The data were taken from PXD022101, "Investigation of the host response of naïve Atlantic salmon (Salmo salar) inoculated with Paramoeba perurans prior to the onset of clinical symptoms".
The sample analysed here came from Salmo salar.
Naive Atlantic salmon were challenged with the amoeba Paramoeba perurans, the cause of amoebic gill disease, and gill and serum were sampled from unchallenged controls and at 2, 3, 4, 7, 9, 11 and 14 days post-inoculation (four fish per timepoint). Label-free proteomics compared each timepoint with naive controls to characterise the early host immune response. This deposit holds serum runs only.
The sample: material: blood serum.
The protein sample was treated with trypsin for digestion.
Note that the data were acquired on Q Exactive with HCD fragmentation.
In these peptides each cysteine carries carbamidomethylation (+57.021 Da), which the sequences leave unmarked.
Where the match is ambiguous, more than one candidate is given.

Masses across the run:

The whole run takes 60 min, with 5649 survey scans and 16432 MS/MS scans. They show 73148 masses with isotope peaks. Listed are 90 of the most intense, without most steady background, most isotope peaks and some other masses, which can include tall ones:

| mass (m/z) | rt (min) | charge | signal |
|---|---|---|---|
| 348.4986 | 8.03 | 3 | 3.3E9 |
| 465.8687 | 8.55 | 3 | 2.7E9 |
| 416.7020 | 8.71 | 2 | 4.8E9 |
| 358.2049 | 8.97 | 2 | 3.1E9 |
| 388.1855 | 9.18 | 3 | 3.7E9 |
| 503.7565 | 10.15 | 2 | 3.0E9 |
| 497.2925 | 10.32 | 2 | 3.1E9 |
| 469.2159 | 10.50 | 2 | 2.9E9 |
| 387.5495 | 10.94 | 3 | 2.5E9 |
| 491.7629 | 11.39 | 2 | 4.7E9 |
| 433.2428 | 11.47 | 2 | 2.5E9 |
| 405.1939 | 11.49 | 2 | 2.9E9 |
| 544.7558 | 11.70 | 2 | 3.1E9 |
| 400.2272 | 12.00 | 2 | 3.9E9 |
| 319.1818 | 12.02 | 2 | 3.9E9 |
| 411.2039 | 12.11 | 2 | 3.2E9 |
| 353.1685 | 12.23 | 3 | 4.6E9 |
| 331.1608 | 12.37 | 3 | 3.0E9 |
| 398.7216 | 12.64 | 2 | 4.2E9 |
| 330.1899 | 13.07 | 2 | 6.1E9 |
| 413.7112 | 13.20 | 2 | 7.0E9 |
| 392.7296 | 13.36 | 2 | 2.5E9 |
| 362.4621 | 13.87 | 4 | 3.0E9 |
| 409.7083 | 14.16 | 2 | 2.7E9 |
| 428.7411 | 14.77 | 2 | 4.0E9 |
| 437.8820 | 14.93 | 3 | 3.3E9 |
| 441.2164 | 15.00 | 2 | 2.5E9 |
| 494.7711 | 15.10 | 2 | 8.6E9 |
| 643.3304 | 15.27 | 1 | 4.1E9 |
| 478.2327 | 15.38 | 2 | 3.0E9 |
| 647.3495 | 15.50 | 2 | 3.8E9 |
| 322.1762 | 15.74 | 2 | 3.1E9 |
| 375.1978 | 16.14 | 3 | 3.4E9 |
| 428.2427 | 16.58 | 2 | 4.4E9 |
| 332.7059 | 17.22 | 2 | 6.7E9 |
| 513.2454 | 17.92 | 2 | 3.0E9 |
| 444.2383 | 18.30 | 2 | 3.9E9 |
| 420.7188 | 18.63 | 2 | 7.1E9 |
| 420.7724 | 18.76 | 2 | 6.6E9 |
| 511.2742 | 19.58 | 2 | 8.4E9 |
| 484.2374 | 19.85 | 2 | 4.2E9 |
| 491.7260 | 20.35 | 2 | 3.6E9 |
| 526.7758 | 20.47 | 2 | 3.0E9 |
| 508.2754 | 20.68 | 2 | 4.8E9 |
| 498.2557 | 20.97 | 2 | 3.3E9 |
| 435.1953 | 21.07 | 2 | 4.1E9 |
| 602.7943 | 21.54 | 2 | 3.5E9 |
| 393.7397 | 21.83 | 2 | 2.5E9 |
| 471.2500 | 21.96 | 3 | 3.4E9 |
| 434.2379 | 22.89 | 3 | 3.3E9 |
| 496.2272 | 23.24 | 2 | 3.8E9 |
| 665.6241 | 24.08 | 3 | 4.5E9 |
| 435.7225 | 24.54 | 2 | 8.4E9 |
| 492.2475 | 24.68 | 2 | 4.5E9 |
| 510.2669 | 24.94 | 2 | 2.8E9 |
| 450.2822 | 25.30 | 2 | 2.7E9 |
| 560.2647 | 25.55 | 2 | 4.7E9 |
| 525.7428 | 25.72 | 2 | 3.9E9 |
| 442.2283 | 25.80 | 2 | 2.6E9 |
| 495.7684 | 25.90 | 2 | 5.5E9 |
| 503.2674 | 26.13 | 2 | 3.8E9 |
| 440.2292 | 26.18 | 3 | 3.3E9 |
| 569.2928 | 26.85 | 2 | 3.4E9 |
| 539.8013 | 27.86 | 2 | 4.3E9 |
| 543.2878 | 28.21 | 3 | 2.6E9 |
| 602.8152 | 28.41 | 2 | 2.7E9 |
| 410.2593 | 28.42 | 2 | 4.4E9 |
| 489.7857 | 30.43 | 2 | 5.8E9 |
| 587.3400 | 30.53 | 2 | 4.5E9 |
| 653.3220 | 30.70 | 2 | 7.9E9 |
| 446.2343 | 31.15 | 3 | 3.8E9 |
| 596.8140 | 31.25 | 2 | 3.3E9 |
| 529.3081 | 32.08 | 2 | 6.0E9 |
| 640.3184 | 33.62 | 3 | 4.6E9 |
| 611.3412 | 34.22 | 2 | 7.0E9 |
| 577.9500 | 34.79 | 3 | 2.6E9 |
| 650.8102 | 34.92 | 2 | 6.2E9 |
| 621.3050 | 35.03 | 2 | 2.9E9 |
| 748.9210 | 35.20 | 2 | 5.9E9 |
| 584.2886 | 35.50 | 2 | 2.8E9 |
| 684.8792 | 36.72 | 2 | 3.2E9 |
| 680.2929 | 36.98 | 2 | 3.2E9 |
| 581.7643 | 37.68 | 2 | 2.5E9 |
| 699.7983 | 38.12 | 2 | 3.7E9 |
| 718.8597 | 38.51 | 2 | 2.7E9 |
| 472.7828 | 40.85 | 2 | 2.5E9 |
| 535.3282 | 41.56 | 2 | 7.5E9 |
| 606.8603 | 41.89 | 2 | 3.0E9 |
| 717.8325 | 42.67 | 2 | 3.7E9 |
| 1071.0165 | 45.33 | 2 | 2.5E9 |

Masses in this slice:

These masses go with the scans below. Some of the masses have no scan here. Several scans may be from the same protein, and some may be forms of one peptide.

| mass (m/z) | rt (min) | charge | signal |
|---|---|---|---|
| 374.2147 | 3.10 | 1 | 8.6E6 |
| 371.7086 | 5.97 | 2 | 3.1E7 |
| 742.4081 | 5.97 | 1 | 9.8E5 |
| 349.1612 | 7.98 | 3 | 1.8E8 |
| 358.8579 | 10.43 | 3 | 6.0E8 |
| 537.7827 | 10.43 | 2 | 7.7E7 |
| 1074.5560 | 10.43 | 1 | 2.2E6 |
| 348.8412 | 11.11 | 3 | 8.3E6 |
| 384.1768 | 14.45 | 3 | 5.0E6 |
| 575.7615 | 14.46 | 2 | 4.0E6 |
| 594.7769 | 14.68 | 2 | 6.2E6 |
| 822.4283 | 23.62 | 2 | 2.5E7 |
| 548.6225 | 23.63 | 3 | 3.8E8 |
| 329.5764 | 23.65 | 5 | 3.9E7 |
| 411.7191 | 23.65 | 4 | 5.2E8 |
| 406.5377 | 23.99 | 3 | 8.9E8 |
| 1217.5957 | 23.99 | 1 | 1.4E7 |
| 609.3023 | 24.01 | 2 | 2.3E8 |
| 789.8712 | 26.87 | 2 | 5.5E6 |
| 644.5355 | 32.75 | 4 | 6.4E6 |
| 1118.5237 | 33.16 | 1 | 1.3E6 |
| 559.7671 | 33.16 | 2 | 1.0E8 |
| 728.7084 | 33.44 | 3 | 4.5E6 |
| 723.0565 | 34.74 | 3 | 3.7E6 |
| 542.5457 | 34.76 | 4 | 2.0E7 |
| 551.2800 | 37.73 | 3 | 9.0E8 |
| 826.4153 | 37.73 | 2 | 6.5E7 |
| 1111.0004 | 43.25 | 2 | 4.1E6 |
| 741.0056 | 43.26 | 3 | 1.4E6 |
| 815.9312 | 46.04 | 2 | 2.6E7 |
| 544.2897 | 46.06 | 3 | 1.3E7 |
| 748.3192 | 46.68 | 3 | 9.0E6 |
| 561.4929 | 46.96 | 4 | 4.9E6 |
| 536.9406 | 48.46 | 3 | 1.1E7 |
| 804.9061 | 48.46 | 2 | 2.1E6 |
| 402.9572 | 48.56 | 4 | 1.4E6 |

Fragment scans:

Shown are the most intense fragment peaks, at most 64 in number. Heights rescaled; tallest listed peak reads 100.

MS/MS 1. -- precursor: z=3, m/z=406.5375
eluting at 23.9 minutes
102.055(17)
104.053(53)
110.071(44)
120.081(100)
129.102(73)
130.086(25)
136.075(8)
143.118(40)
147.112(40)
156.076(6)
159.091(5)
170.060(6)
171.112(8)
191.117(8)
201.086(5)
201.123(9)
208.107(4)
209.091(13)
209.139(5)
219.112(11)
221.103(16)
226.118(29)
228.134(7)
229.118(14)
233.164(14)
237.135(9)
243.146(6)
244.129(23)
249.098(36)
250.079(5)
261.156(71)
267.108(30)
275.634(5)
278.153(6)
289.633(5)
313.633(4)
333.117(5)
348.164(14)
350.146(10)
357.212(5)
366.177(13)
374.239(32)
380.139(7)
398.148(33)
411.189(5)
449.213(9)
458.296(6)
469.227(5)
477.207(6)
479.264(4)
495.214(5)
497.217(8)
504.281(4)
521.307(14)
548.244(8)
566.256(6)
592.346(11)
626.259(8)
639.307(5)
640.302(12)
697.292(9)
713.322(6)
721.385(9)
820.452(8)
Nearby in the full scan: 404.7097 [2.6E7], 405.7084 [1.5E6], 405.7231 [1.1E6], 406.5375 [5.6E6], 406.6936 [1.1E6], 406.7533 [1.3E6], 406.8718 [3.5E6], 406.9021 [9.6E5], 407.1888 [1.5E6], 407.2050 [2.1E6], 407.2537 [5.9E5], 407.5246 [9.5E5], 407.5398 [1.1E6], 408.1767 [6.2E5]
Peptide: MEHVEAFINK - secure
Labelled peaks: immonium E 102.055 | immonium M 104.053 | immonium H 110.071 | immonium F 120.081 | y1-H2O 129.102 | y1-NH3 130.086 | y1 147.112 | int. AF-CO 191.117 | int. EA 201.086 | int. VE-CO 201.123 | int. HV-CO 209.139 | int. AF 219.112 | int. IN 228.134 | int. VE 229.118 | int. HV 237.135 | y2-H2O 243.146 | y2-NH3 244.129 | int. EH-H2O 249.098 | y2 261.156 | int. EH 267.108 | b5++ 313.633 | int. EHV-H2O 348.164 | y3-NH3 357.212 | int. EHV 366.177 | y3 374.239 | b3-H2O 380.139 | b3 398.148 | y8++ 479.264 | b4 497.217 | y4-NH3 504.281 | y4 521.307 | y5 592.346 | b5 626.259 | b6 697.292 | y6 721.385 | y7 820.452

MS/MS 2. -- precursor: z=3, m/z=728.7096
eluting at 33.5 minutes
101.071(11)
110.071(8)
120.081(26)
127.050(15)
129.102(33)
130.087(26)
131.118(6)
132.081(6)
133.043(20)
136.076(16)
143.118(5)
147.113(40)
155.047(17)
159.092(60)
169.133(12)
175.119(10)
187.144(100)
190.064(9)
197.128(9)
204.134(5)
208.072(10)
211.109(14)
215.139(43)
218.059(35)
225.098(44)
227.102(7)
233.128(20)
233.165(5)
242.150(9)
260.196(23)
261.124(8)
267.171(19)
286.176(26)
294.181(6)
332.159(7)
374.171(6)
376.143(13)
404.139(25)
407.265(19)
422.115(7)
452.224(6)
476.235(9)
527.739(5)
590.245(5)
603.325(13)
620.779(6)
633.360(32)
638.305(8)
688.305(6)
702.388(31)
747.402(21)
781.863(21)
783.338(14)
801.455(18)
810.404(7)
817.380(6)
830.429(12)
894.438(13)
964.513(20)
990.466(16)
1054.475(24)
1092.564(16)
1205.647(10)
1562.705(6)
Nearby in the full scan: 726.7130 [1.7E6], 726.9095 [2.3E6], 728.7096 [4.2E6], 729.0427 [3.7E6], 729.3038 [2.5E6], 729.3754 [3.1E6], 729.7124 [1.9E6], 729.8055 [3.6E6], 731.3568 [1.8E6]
Peptide: SHSGGKNDPVLQYVVNNSLR - probable
Labelled peaks: immonium Q 101.071 | immonium H 110.071 | immonium Y 136.076 | y1 175.119 | b2 225.098 | y5 603.325 | y6 702.388 | b8 783.338 | y7 801.455 | y8 964.513 | precursor++ 1092.564 | y10 1205.647
Another precursor seems to contribute: CGWCM[+15.9949]NPEFLK, 2+, precursor 729.30. Ions: y1 147.113 | b2 218.059 | y2 260.196 | b3 404.139 | y3 407.265 | y5 633.360 | y6 747.402 | y7 894.438 | y8 1054.475

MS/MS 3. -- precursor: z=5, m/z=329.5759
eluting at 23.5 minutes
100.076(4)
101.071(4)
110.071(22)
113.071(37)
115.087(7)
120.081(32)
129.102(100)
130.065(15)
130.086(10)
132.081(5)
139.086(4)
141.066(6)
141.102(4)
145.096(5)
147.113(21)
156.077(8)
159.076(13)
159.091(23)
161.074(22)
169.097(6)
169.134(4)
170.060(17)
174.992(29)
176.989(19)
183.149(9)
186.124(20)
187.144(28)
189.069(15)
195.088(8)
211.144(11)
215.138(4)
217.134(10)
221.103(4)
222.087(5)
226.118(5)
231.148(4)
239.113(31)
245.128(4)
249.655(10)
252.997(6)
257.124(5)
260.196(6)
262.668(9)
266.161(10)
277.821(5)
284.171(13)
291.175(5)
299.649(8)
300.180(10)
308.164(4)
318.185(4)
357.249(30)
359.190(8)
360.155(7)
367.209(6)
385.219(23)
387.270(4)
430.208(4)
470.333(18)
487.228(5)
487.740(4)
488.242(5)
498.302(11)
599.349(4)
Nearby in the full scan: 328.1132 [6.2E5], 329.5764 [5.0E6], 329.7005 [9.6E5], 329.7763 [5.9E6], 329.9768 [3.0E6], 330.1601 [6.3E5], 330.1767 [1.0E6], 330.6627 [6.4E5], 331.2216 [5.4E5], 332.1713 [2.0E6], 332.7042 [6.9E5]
Peptide: GKWDKPFDATLTHK - secure
Labelled peaks: immonium H 110.071 | immonium F 120.081 | y1-H2O 129.102 | y1-NH3 130.086 | y1 147.113 | immonium W 159.091 | b2-NH3 169.097 | b2 186.124 | y4++ 249.655 | y2-H2O 266.161 | y2 284.171 | y5-H2O++ 291.175 | b5-NH3++ 299.649 | y5++ 300.180 | b5++ 308.164 | int. PFD 360.155 | y3-H2O 367.209 | y3 385.219 | int. KWD 430.208 | b4 487.228 | b8++ 487.740 | b8++ M+1 488.242 | y4 498.302 | y5 599.349

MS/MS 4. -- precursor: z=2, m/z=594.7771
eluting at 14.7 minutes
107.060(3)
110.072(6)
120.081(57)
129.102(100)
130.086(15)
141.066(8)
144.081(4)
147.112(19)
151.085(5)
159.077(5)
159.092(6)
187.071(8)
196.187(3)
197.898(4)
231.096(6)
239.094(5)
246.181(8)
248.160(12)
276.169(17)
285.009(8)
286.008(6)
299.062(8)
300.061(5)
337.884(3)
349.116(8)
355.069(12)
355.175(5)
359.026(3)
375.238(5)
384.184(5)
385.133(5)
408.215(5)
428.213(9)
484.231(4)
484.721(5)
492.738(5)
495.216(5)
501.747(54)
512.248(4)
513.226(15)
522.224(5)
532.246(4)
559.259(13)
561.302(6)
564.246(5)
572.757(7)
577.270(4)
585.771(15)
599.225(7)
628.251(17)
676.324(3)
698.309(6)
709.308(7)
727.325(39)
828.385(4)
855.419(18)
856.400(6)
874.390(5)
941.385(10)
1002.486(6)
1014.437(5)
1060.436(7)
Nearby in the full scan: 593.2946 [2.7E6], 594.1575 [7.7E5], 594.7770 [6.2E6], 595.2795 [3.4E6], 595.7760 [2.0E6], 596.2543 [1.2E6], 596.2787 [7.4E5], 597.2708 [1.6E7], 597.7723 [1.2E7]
Peptide: ADFKVDENTK and a sodium ion in place of a proton (+21.982 Da), position not fixed by the fragments - probable
Labelled peaks: immonium F 120.081 | y1-H2O 129.102 | y1-NH3 130.086 | y1 147.112 | a2 159.077 | b2 187.071 | y2 248.160 | int. FK 276.169 | int. FKV 375.238 | y7++ 428.213 | y8-H2O++ 492.738 | y4-H2O 495.216 | y8++ 501.747 | y4 513.226 | y9++ 559.259 | b5 561.302 | precursor-H2O++ 585.771 | y5 628.251 | b6 676.324 | y6-H2O 709.308 | y6 727.325 | y7 855.419 | b8 941.385 | y8 1002.486

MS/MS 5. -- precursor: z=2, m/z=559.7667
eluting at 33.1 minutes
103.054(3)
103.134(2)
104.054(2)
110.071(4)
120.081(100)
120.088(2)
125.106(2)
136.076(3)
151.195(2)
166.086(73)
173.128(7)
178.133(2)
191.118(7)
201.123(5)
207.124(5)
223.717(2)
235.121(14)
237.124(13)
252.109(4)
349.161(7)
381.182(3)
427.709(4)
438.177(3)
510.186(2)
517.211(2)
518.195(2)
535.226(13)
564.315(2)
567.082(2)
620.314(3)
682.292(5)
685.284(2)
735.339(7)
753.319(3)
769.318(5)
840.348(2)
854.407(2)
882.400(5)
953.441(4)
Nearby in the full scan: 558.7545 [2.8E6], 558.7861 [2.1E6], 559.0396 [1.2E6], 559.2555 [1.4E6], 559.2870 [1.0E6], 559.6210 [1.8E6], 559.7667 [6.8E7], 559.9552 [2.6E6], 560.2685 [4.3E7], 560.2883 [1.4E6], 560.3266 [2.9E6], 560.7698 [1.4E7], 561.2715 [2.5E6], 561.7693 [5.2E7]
Peptide: LSPHNADFAF - secure
Labelled peaks: immonium H 110.071 | immonium F 120.081 | y1 166.086 | a2 173.128 | b2 201.123 | y2 237.124 | int. HN 252.109 | int. PHN 349.161 | int. PHNAD 535.226 | b6 620.314 | int. PHNADF 682.292 | b7 735.339 | a8 854.407 | b8 882.400 | b9 953.441

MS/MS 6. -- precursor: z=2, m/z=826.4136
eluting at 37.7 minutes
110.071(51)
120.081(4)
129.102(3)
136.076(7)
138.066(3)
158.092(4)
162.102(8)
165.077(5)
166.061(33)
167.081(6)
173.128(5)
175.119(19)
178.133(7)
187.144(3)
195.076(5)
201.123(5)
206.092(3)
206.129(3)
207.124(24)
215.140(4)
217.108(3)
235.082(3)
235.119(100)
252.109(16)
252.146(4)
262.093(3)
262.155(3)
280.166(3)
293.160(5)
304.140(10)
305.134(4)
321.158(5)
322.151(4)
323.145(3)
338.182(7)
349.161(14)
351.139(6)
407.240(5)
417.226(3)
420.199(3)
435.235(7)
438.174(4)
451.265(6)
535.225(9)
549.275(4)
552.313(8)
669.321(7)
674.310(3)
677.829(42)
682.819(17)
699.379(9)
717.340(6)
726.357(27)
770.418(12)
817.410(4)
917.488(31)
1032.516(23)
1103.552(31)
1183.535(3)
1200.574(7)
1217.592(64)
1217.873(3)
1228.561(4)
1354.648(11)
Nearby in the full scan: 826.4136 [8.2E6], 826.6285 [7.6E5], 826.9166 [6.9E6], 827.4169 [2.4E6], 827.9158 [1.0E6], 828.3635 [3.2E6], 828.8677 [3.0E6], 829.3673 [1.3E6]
Against scan 5, this peptide measures about 533.29 Da heavier. The peaks in common include scan 5's b2. Shifted by that mass: that scan's y1 to 699.379 (y5 here), y2 to 770.418 (y6 here).
Peptide: LSPHNADFAFTLYR - secure
Labelled peaks: immonium H 110.071 | immonium F 120.081 | immonium Y 136.076 | y1-NH3 158.092 | a2 173.128 | y1 175.119 | int. TL-CO 187.144 | b2 201.123 | int. PH-CO 207.124 | int. TL 215.140 | int. PH 235.119 | int. HN 252.109 | b3-H2O 280.166 | int. SPH-H2O 304.140 | y2-NH3 321.158 | int. SPH 322.151 | int. HNA 323.145 | y2 338.182 | int. PHN 349.161 | a4 407.240 | b4-H2O 417.226 | int. PHNA 420.199 | b4 435.235 | int. HNAD 438.174 | y3 451.265 | int. PHNAD 535.225 | b5 549.275 | y4 552.313 | y11-NH3++ 669.321 | y11++ 677.829 | y5 699.379 | y12++ 726.357 | y6 770.418 | precursor-H2O++ 817.410 | y7 917.488 | y8 1032.516 | y9 1103.552 | y10-NH3 1200.574 | y10 1217.592 | y11 1354.648

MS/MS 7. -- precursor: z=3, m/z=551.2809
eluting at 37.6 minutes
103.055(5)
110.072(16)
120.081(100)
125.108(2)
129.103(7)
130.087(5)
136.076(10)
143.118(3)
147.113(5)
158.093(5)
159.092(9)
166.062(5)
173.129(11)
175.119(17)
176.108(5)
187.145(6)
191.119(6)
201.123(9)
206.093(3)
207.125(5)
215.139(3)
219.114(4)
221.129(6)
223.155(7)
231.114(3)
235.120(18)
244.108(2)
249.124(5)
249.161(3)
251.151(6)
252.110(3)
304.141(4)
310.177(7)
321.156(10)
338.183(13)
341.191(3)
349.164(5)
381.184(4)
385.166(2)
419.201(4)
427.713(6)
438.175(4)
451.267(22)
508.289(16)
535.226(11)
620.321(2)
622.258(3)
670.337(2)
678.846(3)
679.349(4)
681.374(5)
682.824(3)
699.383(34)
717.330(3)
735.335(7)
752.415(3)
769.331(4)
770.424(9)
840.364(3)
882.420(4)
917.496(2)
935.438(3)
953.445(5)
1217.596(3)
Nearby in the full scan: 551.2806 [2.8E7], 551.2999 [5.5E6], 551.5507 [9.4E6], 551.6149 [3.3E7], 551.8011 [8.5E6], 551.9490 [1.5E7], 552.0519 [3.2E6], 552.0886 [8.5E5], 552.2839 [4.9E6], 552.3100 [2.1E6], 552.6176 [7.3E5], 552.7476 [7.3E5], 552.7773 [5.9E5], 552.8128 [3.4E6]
Same neutral mass as scan 6, in a different charge state and at about the same time. Recurring here: that scan's b2, y1, y2, y3, y5, y6, y7 and y10.
Peptide: LSPHNADFAFTLYR - secure
Labelled peaks: immonium H 110.072 | immonium F 120.081 | immonium Y 136.076 | y1-NH3 158.093 | a2 173.129 | y1 175.119 | int. TL-CO 187.145 | int. FA-CO 191.119 | b2 201.123 | int. PH-CO 207.125 | int. TL 215.139 | int. FA 219.114 | int. FT-CO 221.129 | int. FT-H2O 231.114 | int. PH 235.120 | int. FT 249.124 | int. HN 252.110 | y2-NH3 321.156 | y2 338.183 | y5-H2O++ 341.191 | int. PHN 349.164 | int. HNAD 438.175 | y3 451.267 | int. PHNAD 535.226 | b6 620.321 | y5-H2O 681.374 | y5 699.383 | b7-H2O 717.330 | b7 735.335 | y6-H2O 752.415 | y6 770.424 | b8 882.420 | y7 917.496 | b9-H2O 935.438 | b9 953.445 | y10 1217.596

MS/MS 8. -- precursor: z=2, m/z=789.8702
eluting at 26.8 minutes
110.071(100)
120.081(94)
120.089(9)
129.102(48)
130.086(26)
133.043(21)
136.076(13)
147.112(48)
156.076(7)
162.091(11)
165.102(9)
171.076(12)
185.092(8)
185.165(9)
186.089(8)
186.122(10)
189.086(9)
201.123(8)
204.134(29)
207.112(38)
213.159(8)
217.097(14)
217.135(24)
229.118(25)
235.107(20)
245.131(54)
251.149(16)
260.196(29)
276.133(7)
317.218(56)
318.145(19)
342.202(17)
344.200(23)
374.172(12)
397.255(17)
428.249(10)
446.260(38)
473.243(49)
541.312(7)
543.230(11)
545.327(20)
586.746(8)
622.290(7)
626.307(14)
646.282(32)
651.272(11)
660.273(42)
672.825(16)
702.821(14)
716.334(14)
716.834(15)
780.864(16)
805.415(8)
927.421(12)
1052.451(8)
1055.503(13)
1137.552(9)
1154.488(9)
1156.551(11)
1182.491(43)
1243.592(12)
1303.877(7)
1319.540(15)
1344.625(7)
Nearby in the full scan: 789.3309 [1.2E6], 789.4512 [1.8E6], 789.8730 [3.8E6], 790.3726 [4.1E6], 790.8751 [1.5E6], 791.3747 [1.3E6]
Peptide: FSTSTSYSLGEHLK with a sodium ion in place of a proton (+21.982 Da); the site is not settled - probable
Labelled peaks: immonium H 110.071 | immonium F 120.081 | y1-H2O 129.102 | y1-NH3 130.086 | immonium Y 136.076 | y1 147.112 | int. ST-H2O 171.076 | int. ST 189.086 | int. SL 201.123 | a2 207.112 | b2-H2O 217.097 | b2 235.107 | int. HL 251.149 | y2 260.196 | b3-H2O 318.145 | y3 397.255 | y11++ 622.290 | b12-H2O++ 651.272 | b12++ 660.273 | y12++ 672.825 | y13++ 716.334 | b13++ 716.834 | precursor-H2O++ 780.864 | y7 805.415 | y9 1055.503 | a11 1154.488 | y10 1156.551 | b11 1182.491 | y11 1243.592 | b12 1319.540 | y12 1344.625

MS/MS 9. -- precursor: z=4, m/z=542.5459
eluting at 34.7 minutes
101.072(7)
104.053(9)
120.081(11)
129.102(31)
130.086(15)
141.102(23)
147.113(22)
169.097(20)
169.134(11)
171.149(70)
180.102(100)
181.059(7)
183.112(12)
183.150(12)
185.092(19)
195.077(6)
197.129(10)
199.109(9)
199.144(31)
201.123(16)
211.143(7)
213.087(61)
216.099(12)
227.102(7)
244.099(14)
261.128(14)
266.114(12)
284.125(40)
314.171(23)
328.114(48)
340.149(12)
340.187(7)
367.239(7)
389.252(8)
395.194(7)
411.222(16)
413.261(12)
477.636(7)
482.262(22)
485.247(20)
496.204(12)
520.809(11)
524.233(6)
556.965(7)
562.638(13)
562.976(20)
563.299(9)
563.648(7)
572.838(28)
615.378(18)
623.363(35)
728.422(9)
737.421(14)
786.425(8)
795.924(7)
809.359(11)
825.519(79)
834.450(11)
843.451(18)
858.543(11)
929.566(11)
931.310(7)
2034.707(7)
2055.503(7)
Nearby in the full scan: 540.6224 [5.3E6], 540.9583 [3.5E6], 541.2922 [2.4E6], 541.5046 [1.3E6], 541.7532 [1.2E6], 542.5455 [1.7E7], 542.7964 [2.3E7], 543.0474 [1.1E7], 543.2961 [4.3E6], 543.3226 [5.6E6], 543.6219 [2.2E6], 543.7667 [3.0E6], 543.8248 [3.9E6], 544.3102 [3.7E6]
Peptide: VVDPAPDDLTSQALDKLNKK - secure
Labelled peaks: immonium Q 101.072 | y1-H2O 129.102 | y1-NH3 130.086 | y1 147.113 | a2 171.149 | b2 199.144 | int. DPA 284.125 | b3 314.171 | int. PDD 328.114 | y3 389.252 | b4 411.222 | b5 482.262 | int. PAPDD 496.204 | y9-NH3++ 520.809 | y15+++ 562.638 | y15+++ M+1 562.976 | y10++ 572.838 | y11++ 623.363 | y6-NH3 728.422 | y13++ 737.421 | y14-NH3++ 786.425 | b8 809.359 | y15-H2O++ 834.450 | y15++ 843.451 | y7 858.543 | y8 929.566

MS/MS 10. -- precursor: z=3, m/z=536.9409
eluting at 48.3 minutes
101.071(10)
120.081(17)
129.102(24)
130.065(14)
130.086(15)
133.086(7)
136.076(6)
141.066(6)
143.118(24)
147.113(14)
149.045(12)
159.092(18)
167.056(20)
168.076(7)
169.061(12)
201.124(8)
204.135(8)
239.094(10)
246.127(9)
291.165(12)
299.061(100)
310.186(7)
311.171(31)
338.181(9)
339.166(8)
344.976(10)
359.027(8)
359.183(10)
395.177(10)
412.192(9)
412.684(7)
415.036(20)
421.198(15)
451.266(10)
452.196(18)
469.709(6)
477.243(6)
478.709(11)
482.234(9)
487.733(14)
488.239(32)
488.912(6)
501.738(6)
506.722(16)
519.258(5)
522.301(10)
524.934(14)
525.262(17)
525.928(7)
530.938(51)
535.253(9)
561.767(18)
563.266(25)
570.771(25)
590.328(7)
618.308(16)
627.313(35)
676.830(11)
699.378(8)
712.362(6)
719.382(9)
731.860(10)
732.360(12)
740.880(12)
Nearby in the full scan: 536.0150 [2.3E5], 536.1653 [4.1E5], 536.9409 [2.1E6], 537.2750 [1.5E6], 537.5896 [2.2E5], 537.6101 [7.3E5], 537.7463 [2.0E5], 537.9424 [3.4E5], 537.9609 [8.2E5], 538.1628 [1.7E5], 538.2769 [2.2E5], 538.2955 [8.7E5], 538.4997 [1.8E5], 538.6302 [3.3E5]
Peptide: QGGIIAIDNVLWSGK plus a calcium ion in place of two protons (+37.947 Da), site not determined - probable
Labelled peaks: a1 101.071 | y1-H2O 129.102 | y1-NH3 130.086 | y1 147.113 | immonium W 159.092 | b2-H2O 168.076 | b2-NH3 169.061 | y2 204.135 | y3 291.165 | b4-H2O 338.181 | b4-NH3 339.166 | b5-H2O 451.266 | y8-H2O++ 469.709 | y4 477.243 | y8++ 478.709 | b6-H2O 522.301 | precursor-H2O+++ 530.938 | y9++ 535.253 | y10-H2O++ 561.767 | y10++ 570.771 | y5 590.328 | y11-H2O++ 618.308 | y11++ 627.313 | y13++ 712.362 | y14-NH3++ 732.360 | y14++ 740.880

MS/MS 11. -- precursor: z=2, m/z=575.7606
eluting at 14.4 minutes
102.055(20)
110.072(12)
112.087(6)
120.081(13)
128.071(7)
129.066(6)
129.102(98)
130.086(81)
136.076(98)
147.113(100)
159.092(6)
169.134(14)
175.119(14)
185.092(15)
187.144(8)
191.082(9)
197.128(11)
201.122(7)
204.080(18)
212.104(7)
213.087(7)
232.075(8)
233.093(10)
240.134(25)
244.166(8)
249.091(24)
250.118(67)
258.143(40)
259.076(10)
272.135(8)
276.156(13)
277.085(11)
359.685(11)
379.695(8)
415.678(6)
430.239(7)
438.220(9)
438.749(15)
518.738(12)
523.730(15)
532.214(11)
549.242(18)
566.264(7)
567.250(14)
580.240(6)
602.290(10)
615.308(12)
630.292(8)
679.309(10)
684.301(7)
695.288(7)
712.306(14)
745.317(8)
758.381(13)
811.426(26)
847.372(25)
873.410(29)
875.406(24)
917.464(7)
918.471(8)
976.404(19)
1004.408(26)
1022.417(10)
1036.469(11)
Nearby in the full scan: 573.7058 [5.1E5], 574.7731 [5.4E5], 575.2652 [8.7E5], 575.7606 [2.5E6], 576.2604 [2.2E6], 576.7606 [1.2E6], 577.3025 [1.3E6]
Peptide: NYDRYYEK - secure
Labelled peaks: immonium E 102.055 | immonium R-NH3 112.087 | y1-H2O 129.102 | y1-NH3 130.086 | immonium Y 136.076 | y1 147.113 | a2 250.118 | y2-H2O 258.143 | int. DR 272.135 | y2 276.156 | y5++ 379.695 | y7++ 518.738 | b4-NH3 532.214 | b4 549.242 | precursor-NH3++ 567.250 | y4 602.290 | b5-NH3 695.288 | b5 712.306 | y5 758.381 | y6 873.410 | b7 1004.408 | y7 1036.469

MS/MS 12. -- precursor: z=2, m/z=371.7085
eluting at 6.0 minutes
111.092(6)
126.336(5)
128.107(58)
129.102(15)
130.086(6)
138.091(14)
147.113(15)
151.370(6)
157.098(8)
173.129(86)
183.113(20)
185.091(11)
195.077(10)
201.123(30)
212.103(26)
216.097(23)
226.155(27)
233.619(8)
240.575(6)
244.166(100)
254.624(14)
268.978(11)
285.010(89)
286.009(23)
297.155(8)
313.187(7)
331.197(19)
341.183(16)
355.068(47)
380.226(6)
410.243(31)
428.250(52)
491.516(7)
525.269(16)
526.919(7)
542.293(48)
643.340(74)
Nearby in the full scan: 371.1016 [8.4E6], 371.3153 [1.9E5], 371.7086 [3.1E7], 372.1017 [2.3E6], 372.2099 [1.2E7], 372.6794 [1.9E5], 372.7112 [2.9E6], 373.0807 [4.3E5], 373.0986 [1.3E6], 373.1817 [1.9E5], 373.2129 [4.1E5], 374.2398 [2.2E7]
Peptide: VTNPSPK - secure
Labelled peaks: y1-H2O 129.102 | y1-NH3 130.086 | y1 147.113 | int. PS-CO 157.098 | a2 173.129 | b2-H2O 183.113 | int. PS 185.091 | b2 201.123 | int. NP 212.103 | int. TN 216.097 | y2-H2O 226.155 | y2 244.166 | b3-H2O 297.155 | y3-H2O 313.187 | y3 331.197 | y4-H2O 410.243 | y4 428.250 | y5-NH3 525.269 | y5 542.293 | y6 643.340

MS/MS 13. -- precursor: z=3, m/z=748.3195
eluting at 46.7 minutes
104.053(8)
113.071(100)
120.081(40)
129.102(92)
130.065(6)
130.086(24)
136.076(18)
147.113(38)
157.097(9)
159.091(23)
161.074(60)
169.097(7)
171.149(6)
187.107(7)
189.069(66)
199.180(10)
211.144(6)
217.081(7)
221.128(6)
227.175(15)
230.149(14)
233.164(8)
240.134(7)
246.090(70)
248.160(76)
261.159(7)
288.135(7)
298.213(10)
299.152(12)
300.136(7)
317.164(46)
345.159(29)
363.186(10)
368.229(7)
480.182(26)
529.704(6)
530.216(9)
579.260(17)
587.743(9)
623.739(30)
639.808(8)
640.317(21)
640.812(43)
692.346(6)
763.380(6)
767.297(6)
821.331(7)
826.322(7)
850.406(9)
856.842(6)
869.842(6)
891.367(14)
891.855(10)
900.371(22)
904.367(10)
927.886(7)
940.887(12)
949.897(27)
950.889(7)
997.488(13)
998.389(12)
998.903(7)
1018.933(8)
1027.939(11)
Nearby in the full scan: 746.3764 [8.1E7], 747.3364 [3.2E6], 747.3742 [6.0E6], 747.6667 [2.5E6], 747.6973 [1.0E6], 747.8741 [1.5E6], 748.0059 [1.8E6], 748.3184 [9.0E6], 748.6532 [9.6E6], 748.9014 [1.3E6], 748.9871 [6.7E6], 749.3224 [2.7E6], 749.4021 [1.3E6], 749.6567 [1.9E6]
Peptide: GMGVVSAFGDTADFSAISEDTK plus a calcium ion in place of two protons (+37.947 Da), site not determined - probable
Labelled peaks: immonium M 104.053 | immonium F 120.081 | y1-H2O 129.102 | y1-NH3 130.086 | y1 147.113 | int. GV 157.097 | a2 161.074 | int. VS-H2O 169.097 | int. VS 187.107 | b2 189.069 | int. SE 217.081 | y2-H2O 230.149 | b3 246.090 | y2 248.160 | int. MGV 288.135 | a4 317.164 | b4 345.159 | y3 363.186 | y5 579.260 | y6 692.346 | y7 763.380 | y15++ 821.331 | y8 850.406 | y16++ 856.842 | y17-H2O++ 891.367 | y17-NH3++ 891.855 | y17++ 900.371 | y18-H2O++ 940.887 | y18++ 949.897 | y9 997.488 | y20-H2O++ 1018.933 | y20++ 1027.939

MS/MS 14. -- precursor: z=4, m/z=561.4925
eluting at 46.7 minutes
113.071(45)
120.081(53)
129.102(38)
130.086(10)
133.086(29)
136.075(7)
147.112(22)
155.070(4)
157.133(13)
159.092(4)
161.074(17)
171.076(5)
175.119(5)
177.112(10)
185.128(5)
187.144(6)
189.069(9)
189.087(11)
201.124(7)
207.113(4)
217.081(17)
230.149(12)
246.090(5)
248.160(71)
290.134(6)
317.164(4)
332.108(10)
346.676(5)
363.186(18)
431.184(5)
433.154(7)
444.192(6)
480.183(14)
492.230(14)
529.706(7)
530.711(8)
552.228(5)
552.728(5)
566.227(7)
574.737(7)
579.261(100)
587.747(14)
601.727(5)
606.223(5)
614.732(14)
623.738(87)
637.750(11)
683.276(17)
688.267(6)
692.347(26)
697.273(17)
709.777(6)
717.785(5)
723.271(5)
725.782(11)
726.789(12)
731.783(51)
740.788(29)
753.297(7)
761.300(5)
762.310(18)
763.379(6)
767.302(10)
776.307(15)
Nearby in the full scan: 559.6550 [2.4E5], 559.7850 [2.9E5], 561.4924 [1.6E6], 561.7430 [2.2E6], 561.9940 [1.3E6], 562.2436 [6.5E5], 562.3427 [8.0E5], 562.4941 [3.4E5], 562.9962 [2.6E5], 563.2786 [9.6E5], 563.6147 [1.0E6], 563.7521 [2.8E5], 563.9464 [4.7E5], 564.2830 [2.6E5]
Peptide: GMGVVSAFGDTADFSAISEDTK with a calcium ion in place of two protons (+37.947 Da); the site is not settled - uncertain
Labelled peaks: immonium F 120.081 | y1-H2O 129.102 | y1-NH3 130.086 | y1 147.112 | a2 161.074 | b2 189.069 | y2-H2O 230.149 | b3 246.090 | y2 248.160 | y5++ 290.134 | int. SED 332.108 | y6++ 346.676 | y3 363.186 | int. SEDT 433.154 | y4 492.230 | y5 579.261 | y6 692.347 | y7 763.379

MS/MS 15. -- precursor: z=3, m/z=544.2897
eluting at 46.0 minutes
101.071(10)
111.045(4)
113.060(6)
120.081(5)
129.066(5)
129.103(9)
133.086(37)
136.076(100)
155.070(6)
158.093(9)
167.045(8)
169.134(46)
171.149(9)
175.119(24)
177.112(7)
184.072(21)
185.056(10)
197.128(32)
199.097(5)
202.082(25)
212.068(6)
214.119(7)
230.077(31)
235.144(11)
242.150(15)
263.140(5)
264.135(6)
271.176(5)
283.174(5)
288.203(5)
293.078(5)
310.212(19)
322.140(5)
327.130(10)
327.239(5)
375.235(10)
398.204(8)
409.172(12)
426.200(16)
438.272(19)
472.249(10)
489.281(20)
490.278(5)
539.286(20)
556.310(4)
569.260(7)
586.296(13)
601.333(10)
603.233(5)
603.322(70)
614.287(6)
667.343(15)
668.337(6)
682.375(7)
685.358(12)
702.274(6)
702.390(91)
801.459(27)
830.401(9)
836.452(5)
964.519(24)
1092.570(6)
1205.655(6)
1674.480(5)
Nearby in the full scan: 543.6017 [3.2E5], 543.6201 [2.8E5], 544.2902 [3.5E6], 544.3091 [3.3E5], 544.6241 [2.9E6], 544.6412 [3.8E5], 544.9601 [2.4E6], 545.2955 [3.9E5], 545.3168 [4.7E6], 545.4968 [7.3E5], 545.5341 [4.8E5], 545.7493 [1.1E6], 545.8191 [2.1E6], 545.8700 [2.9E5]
Compared with scan 2, this peptide measures about 553.26 Da lighter. Recurring here: scan 2's y1, y5, y6, y7, y8 and y10. Moved by the same mass: scan 2's b8 to 230.077 (b2 here).
Peptide: NDPVLQYVVNNSLR - secure
Labelled peaks: immonium Q 101.071 | immonium Y 136.076 | y1-NH3 158.093 | int. PV-CO 169.134 | y1 175.119 | int. PV 197.128 | a2 202.082 | b2-H2O 212.068 | int. VN 214.119 | b2 230.077 | int. YV-CO 235.144 | int. LQ 242.150 | int. YV 263.140 | y2-NH3 271.176 | y2 288.203 | int. PVL 310.212 | b3 327.130 | y3 375.235 | a4 398.204 | b4-NH3 409.172 | b4 426.200 | int. PVLQ 438.272 | y4-NH3 472.249 | y4 489.281 | b5 539.286 | y5-NH3 586.296 | int. PVLQY 601.333 | y5 603.322 | b6 667.343 | y6-NH3 685.358 | y6 702.390 | y7 801.459 | b7 830.401 | y8 964.519 | y9 1092.570 | y10 1205.655

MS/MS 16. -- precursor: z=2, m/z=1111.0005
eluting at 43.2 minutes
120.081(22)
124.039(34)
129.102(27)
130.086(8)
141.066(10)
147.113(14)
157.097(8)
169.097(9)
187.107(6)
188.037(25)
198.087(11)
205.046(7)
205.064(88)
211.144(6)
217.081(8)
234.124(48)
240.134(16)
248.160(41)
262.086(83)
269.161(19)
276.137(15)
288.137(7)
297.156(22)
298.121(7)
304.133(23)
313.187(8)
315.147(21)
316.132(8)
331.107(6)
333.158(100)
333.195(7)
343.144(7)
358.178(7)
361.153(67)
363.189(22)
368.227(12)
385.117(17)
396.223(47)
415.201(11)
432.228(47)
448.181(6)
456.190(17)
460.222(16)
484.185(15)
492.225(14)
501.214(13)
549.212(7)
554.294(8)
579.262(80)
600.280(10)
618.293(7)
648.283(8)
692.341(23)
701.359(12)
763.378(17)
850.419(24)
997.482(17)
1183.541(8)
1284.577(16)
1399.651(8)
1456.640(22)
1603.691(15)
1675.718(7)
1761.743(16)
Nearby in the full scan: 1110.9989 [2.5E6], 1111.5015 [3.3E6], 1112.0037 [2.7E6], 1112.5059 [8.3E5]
Against scan 13, the neutral mass is about 21.95 Da lighter. The peaks in common include that scan's y1, y2, y3, y5, y6, y7, y8 and y9.
Peptide: GM[+15.9949]GVVSAFGDTADFSAISEDTK - secure
Labelled peaks: immonium F 120.081 | y1-H2O 129.102 | y1-NH3 130.086 | b2-CH4SO 141.066 | y1 147.113 | int. GV 157.097 | int. VS-H2O 169.097 | int. VS 187.107 | b3-CH4SO 198.087 | b2 205.064 | int. DT 217.081 | y2 248.160 | b3 262.086 | b4-CH4SO 297.156 | int. M[+15.9949]GV 304.133 | a4 333.158 | b4-H2O 343.144 | b4 361.153 | y3 363.189 | b5-CH4SO 396.223 | a5 432.228 | b5 460.222 | y4 492.225 | b7-CH4SO 554.294 | y5 579.262 | b7-H2O 600.280 | b7 618.293 | y6 692.341 | b8-CH4SO 701.359 | y7 763.378 | y8 850.419 | y9 997.482 | y11 1183.541 | y12 1284.577 | y14 1456.640 | y15 1603.691

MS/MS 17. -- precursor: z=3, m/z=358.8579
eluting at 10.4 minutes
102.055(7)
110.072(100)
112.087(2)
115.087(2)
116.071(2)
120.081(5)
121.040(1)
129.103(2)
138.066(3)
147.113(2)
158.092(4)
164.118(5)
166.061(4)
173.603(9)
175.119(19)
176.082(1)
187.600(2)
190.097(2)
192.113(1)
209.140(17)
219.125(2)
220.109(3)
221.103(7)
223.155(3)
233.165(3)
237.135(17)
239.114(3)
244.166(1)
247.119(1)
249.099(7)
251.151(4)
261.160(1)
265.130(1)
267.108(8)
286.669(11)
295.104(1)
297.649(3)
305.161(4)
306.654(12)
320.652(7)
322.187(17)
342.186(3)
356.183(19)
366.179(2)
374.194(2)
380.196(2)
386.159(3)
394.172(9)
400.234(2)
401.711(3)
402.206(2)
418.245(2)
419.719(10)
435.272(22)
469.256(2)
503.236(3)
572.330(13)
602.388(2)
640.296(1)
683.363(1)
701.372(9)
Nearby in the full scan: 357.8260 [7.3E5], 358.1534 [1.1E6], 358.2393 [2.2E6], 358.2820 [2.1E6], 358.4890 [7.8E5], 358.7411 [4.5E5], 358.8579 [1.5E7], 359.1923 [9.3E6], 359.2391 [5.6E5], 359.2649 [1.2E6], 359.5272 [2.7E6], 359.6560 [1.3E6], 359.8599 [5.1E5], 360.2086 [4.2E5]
Peptide: HVHEHLFR - secure
Labelled peaks: immonium E 102.055 | immonium H 110.072 | immonium R-NH3 112.087 | immonium F 120.081 | y1-NH3 158.092 | y1 175.119 | b3++ 187.600 | a2 209.140 | b2-H2O 219.125 | int. HL-CO 223.155 | int. LF-CO 233.165 | b2 237.135 | int. HE-CO 239.114 | int. HE-H2O 249.099 | int. HL 251.151 | int. LF 261.160 | int. HE 267.108 | y4++ 286.669 | y2-NH3 305.161 | b5++ 320.652 | y2 322.187 | y5-H2O++ 342.186 | b3-H2O 356.183 | int. VHE 366.179 | b3 374.194 | y3-NH3 418.245 | y6++ 419.719 | y3 435.272 | y7++ 469.256 | b4 503.236 | y4 572.330 | b5 640.296 | y5-H2O 683.363 | y5 701.372

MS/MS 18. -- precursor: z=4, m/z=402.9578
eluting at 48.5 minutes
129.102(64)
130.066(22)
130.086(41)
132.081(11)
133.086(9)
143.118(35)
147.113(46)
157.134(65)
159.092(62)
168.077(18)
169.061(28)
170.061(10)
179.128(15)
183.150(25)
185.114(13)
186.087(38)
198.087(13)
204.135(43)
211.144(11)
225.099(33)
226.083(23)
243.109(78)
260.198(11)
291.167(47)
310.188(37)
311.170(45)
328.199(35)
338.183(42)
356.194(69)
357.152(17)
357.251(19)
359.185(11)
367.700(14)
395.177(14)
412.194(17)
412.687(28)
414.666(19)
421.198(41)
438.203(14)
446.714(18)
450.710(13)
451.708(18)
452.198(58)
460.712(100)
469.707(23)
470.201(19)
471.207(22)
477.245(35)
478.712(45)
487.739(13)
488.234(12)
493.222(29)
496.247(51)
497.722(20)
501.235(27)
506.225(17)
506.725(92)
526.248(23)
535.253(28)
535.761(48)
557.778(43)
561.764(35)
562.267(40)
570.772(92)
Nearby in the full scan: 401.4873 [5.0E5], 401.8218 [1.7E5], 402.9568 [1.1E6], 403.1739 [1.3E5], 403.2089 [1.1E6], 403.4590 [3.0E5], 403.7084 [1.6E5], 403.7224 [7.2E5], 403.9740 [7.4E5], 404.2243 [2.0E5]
Same neutral mass as scan 10, at another charge and at about the same time. The peaks in common include scan 10's y1, y2, y3, y4, y8++, y9++ and y10++.
Peptide: QGGIIAIDNVLWSGK with a calcium ion in place of two protons (+37.947 Da); the site is not settled - probable
Labelled peaks: y1-H2O 129.102 | y1-NH3 130.086 | y1 147.113 | immonium W 159.092 | b2-H2O 168.077 | b2-NH3 169.061 | b2 186.087 | y2 204.135 | b3-H2O 225.099 | b3-NH3 226.083 | b3 243.109 | y3 291.167 | a4 328.199 | b4-H2O 338.183 | b4 356.194 | y8-H2O++ 469.707 | y8-NH3++ 470.201 | y4 477.245 | y8++ 478.712 | y9-H2O++ 526.248 | y9++ 535.253 | y10-H2O++ 561.764 | y10-H2O++ M+1 562.267 | y10++ 570.772

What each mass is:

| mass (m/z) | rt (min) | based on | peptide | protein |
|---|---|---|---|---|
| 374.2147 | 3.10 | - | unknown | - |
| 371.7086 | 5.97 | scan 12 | VTNPSPK | Alpha-1-antitrypsin homolog (A0A1S3SAE4) |
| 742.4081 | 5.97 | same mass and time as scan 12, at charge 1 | VTNPSPK | Alpha-1-antitrypsin homolog (A0A1S3SAE4) |
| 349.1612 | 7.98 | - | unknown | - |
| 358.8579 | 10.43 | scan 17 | HVHEHLFR | Alpha-1-antitrypsin homolog (A0A1S3SAE4) |
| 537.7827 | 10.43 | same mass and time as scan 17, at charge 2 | HVHEHLFR | Alpha-1-antitrypsin homolog (A0A1S3SAE4) |
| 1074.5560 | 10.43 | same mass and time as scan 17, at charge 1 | HVHEHLFR | Alpha-1-antitrypsin homolog (A0A1S3SAE4) |
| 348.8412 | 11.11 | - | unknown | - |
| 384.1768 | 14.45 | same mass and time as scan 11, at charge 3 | NYDRYYEK | Catechol O-methyltransferase domain-containing protein 1-like (A0A1S3N5N5) |
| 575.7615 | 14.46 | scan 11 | NYDRYYEK | Catechol O-methyltransferase domain-containing protein 1-like (A0A1S3N5N5) |
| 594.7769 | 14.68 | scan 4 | ADFKVDENTK and a sodium ion in place of a proton (+21.982 Da), position not fixed by the fragments | Alpha-1-antitrypsin homolog (A0A1S3SAE4) |
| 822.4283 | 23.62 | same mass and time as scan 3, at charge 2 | GKWDKPFDATLTHK | Alpha-1-antitrypsin homolog (A0A1S3SAE4) |
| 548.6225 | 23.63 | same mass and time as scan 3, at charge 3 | GKWDKPFDATLTHK | Alpha-1-antitrypsin homolog (A0A1S3SAE4) |
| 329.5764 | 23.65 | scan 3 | GKWDKPFDATLTHK | Alpha-1-antitrypsin homolog (A0A1S3SAE4) |
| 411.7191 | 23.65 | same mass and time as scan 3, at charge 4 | GKWDKPFDATLTHK | Alpha-1-antitrypsin homolog (A0A1S3SAE4) |
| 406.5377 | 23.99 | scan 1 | MEHVEAFINK | Alpha-1-antitrypsin homolog (A0A1S3SAE4) |
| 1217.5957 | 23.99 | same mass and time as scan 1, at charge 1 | MEHVEAFINK | Alpha-1-antitrypsin homolog (A0A1S3SAE4) |
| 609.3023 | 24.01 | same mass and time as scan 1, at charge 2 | MEHVEAFINK | Alpha-1-antitrypsin homolog (A0A1S3SAE4) |
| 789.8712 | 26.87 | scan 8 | FSTSTSYSLGEHLK + a sodium ion in place of a proton (+21.982 Da) (site open) | Alpha-1-antitrypsin homolog (A0A1S3SAE4) |
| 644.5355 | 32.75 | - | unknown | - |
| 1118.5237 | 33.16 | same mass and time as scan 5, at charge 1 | LSPHNADFAF | Alpha-1-antitrypsin homolog (A0A1S3SAE4) |
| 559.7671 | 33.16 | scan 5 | LSPHNADFAF | Alpha-1-antitrypsin homolog (A0A1S3SAE4) |
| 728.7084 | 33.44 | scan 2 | SHSGGKNDPVLQYVVNNSLR | Catechol O-methyltransferase domain-containing protein 1-like (A0A1S3N5N5) |
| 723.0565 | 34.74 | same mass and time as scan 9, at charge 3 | VVDPAPDDLTSQALDKLNKK | Catechol O-methyltransferase domain-containing protein 1-like (A0A1S3N5N5) |
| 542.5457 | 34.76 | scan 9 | VVDPAPDDLTSQALDKLNKK | Catechol O-methyltransferase domain-containing protein 1-like (A0A1S3N5N5) |
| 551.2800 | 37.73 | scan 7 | LSPHNADFAFTLYR | Alpha-1-antitrypsin homolog (A0A1S3SAE4) |
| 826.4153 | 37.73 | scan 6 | LSPHNADFAFTLYR | Alpha-1-antitrypsin homolog (A0A1S3SAE4) |
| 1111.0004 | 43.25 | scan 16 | GM[+15.9949]GVVSAFGDTADFSAISEDTK | Alpha-1-antitrypsin homolog (A0A1S3SAE4) |
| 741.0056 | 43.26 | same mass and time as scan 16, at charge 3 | GM[+15.9949]GVVSAFGDTADFSAISEDTK | Alpha-1-antitrypsin homolog (A0A1S3SAE4) |
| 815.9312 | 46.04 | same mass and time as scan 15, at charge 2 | NDPVLQYVVNNSLR | Catechol O-methyltransferase domain-containing protein 1-like (A0A1S3N5N5) |
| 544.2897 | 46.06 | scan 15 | NDPVLQYVVNNSLR | Catechol O-methyltransferase domain-containing protein 1-like (A0A1S3N5N5) |
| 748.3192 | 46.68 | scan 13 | GMGVVSAFGDTADFSAISEDTK and a calcium ion in place of two protons (+37.947 Da), position not fixed by the fragments | Alpha-1-antitrypsin homolog (A0A1S3SAE4) |
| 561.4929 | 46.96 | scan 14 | GMGVVSAFGDTADFSAISEDTK, carrying a calcium ion in place of two protons (+37.947 Da) at an undetermined site (only a guess) | Alpha-1-antitrypsin homolog (A0A1S3SAE4), if the peptide is right |
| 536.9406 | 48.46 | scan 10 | QGGIIAIDNVLWSGK with a calcium ion in place of two protons (+37.947 Da); the site is not settled | Catechol O-methyltransferase domain-containing protein 1-like (A0A1S3N5N5) |
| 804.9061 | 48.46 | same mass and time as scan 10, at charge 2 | QGGIIAIDNVLWSGK with a calcium ion in place of two protons (+37.947 Da); the site is not settled | Catechol O-methyltransferase domain-containing protein 1-like (A0A1S3N5N5) |
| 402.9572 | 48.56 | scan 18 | QGGIIAIDNVLWSGK plus a calcium ion in place of two protons (+37.947 Da), site not determined | Catechol O-methyltransferase domain-containing protein 1-like (A0A1S3N5N5) |

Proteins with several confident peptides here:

- Scans 1, 3, 4, 5, 6, 7, 8, 12, 13, 16 and 17: 9 peptides of Alpha-1-antitrypsin homolog (LOC106608112, A0A1S3SAE4). These scans cover residues 59-72, 224-247, 292-301, 306-313, 323-358 and 420-426 of its 426 residues. Scan 14 may belong here too.
- Scans 2, 9, 10, 11, 15 and 18: 5 peptides of Catechol O-methyltransferase domain-containing protein 1-like (LOC106577229, A0A1S3N5N5). These scans cover residues 30-49, 175-182 and 189-223 of its 247 residues.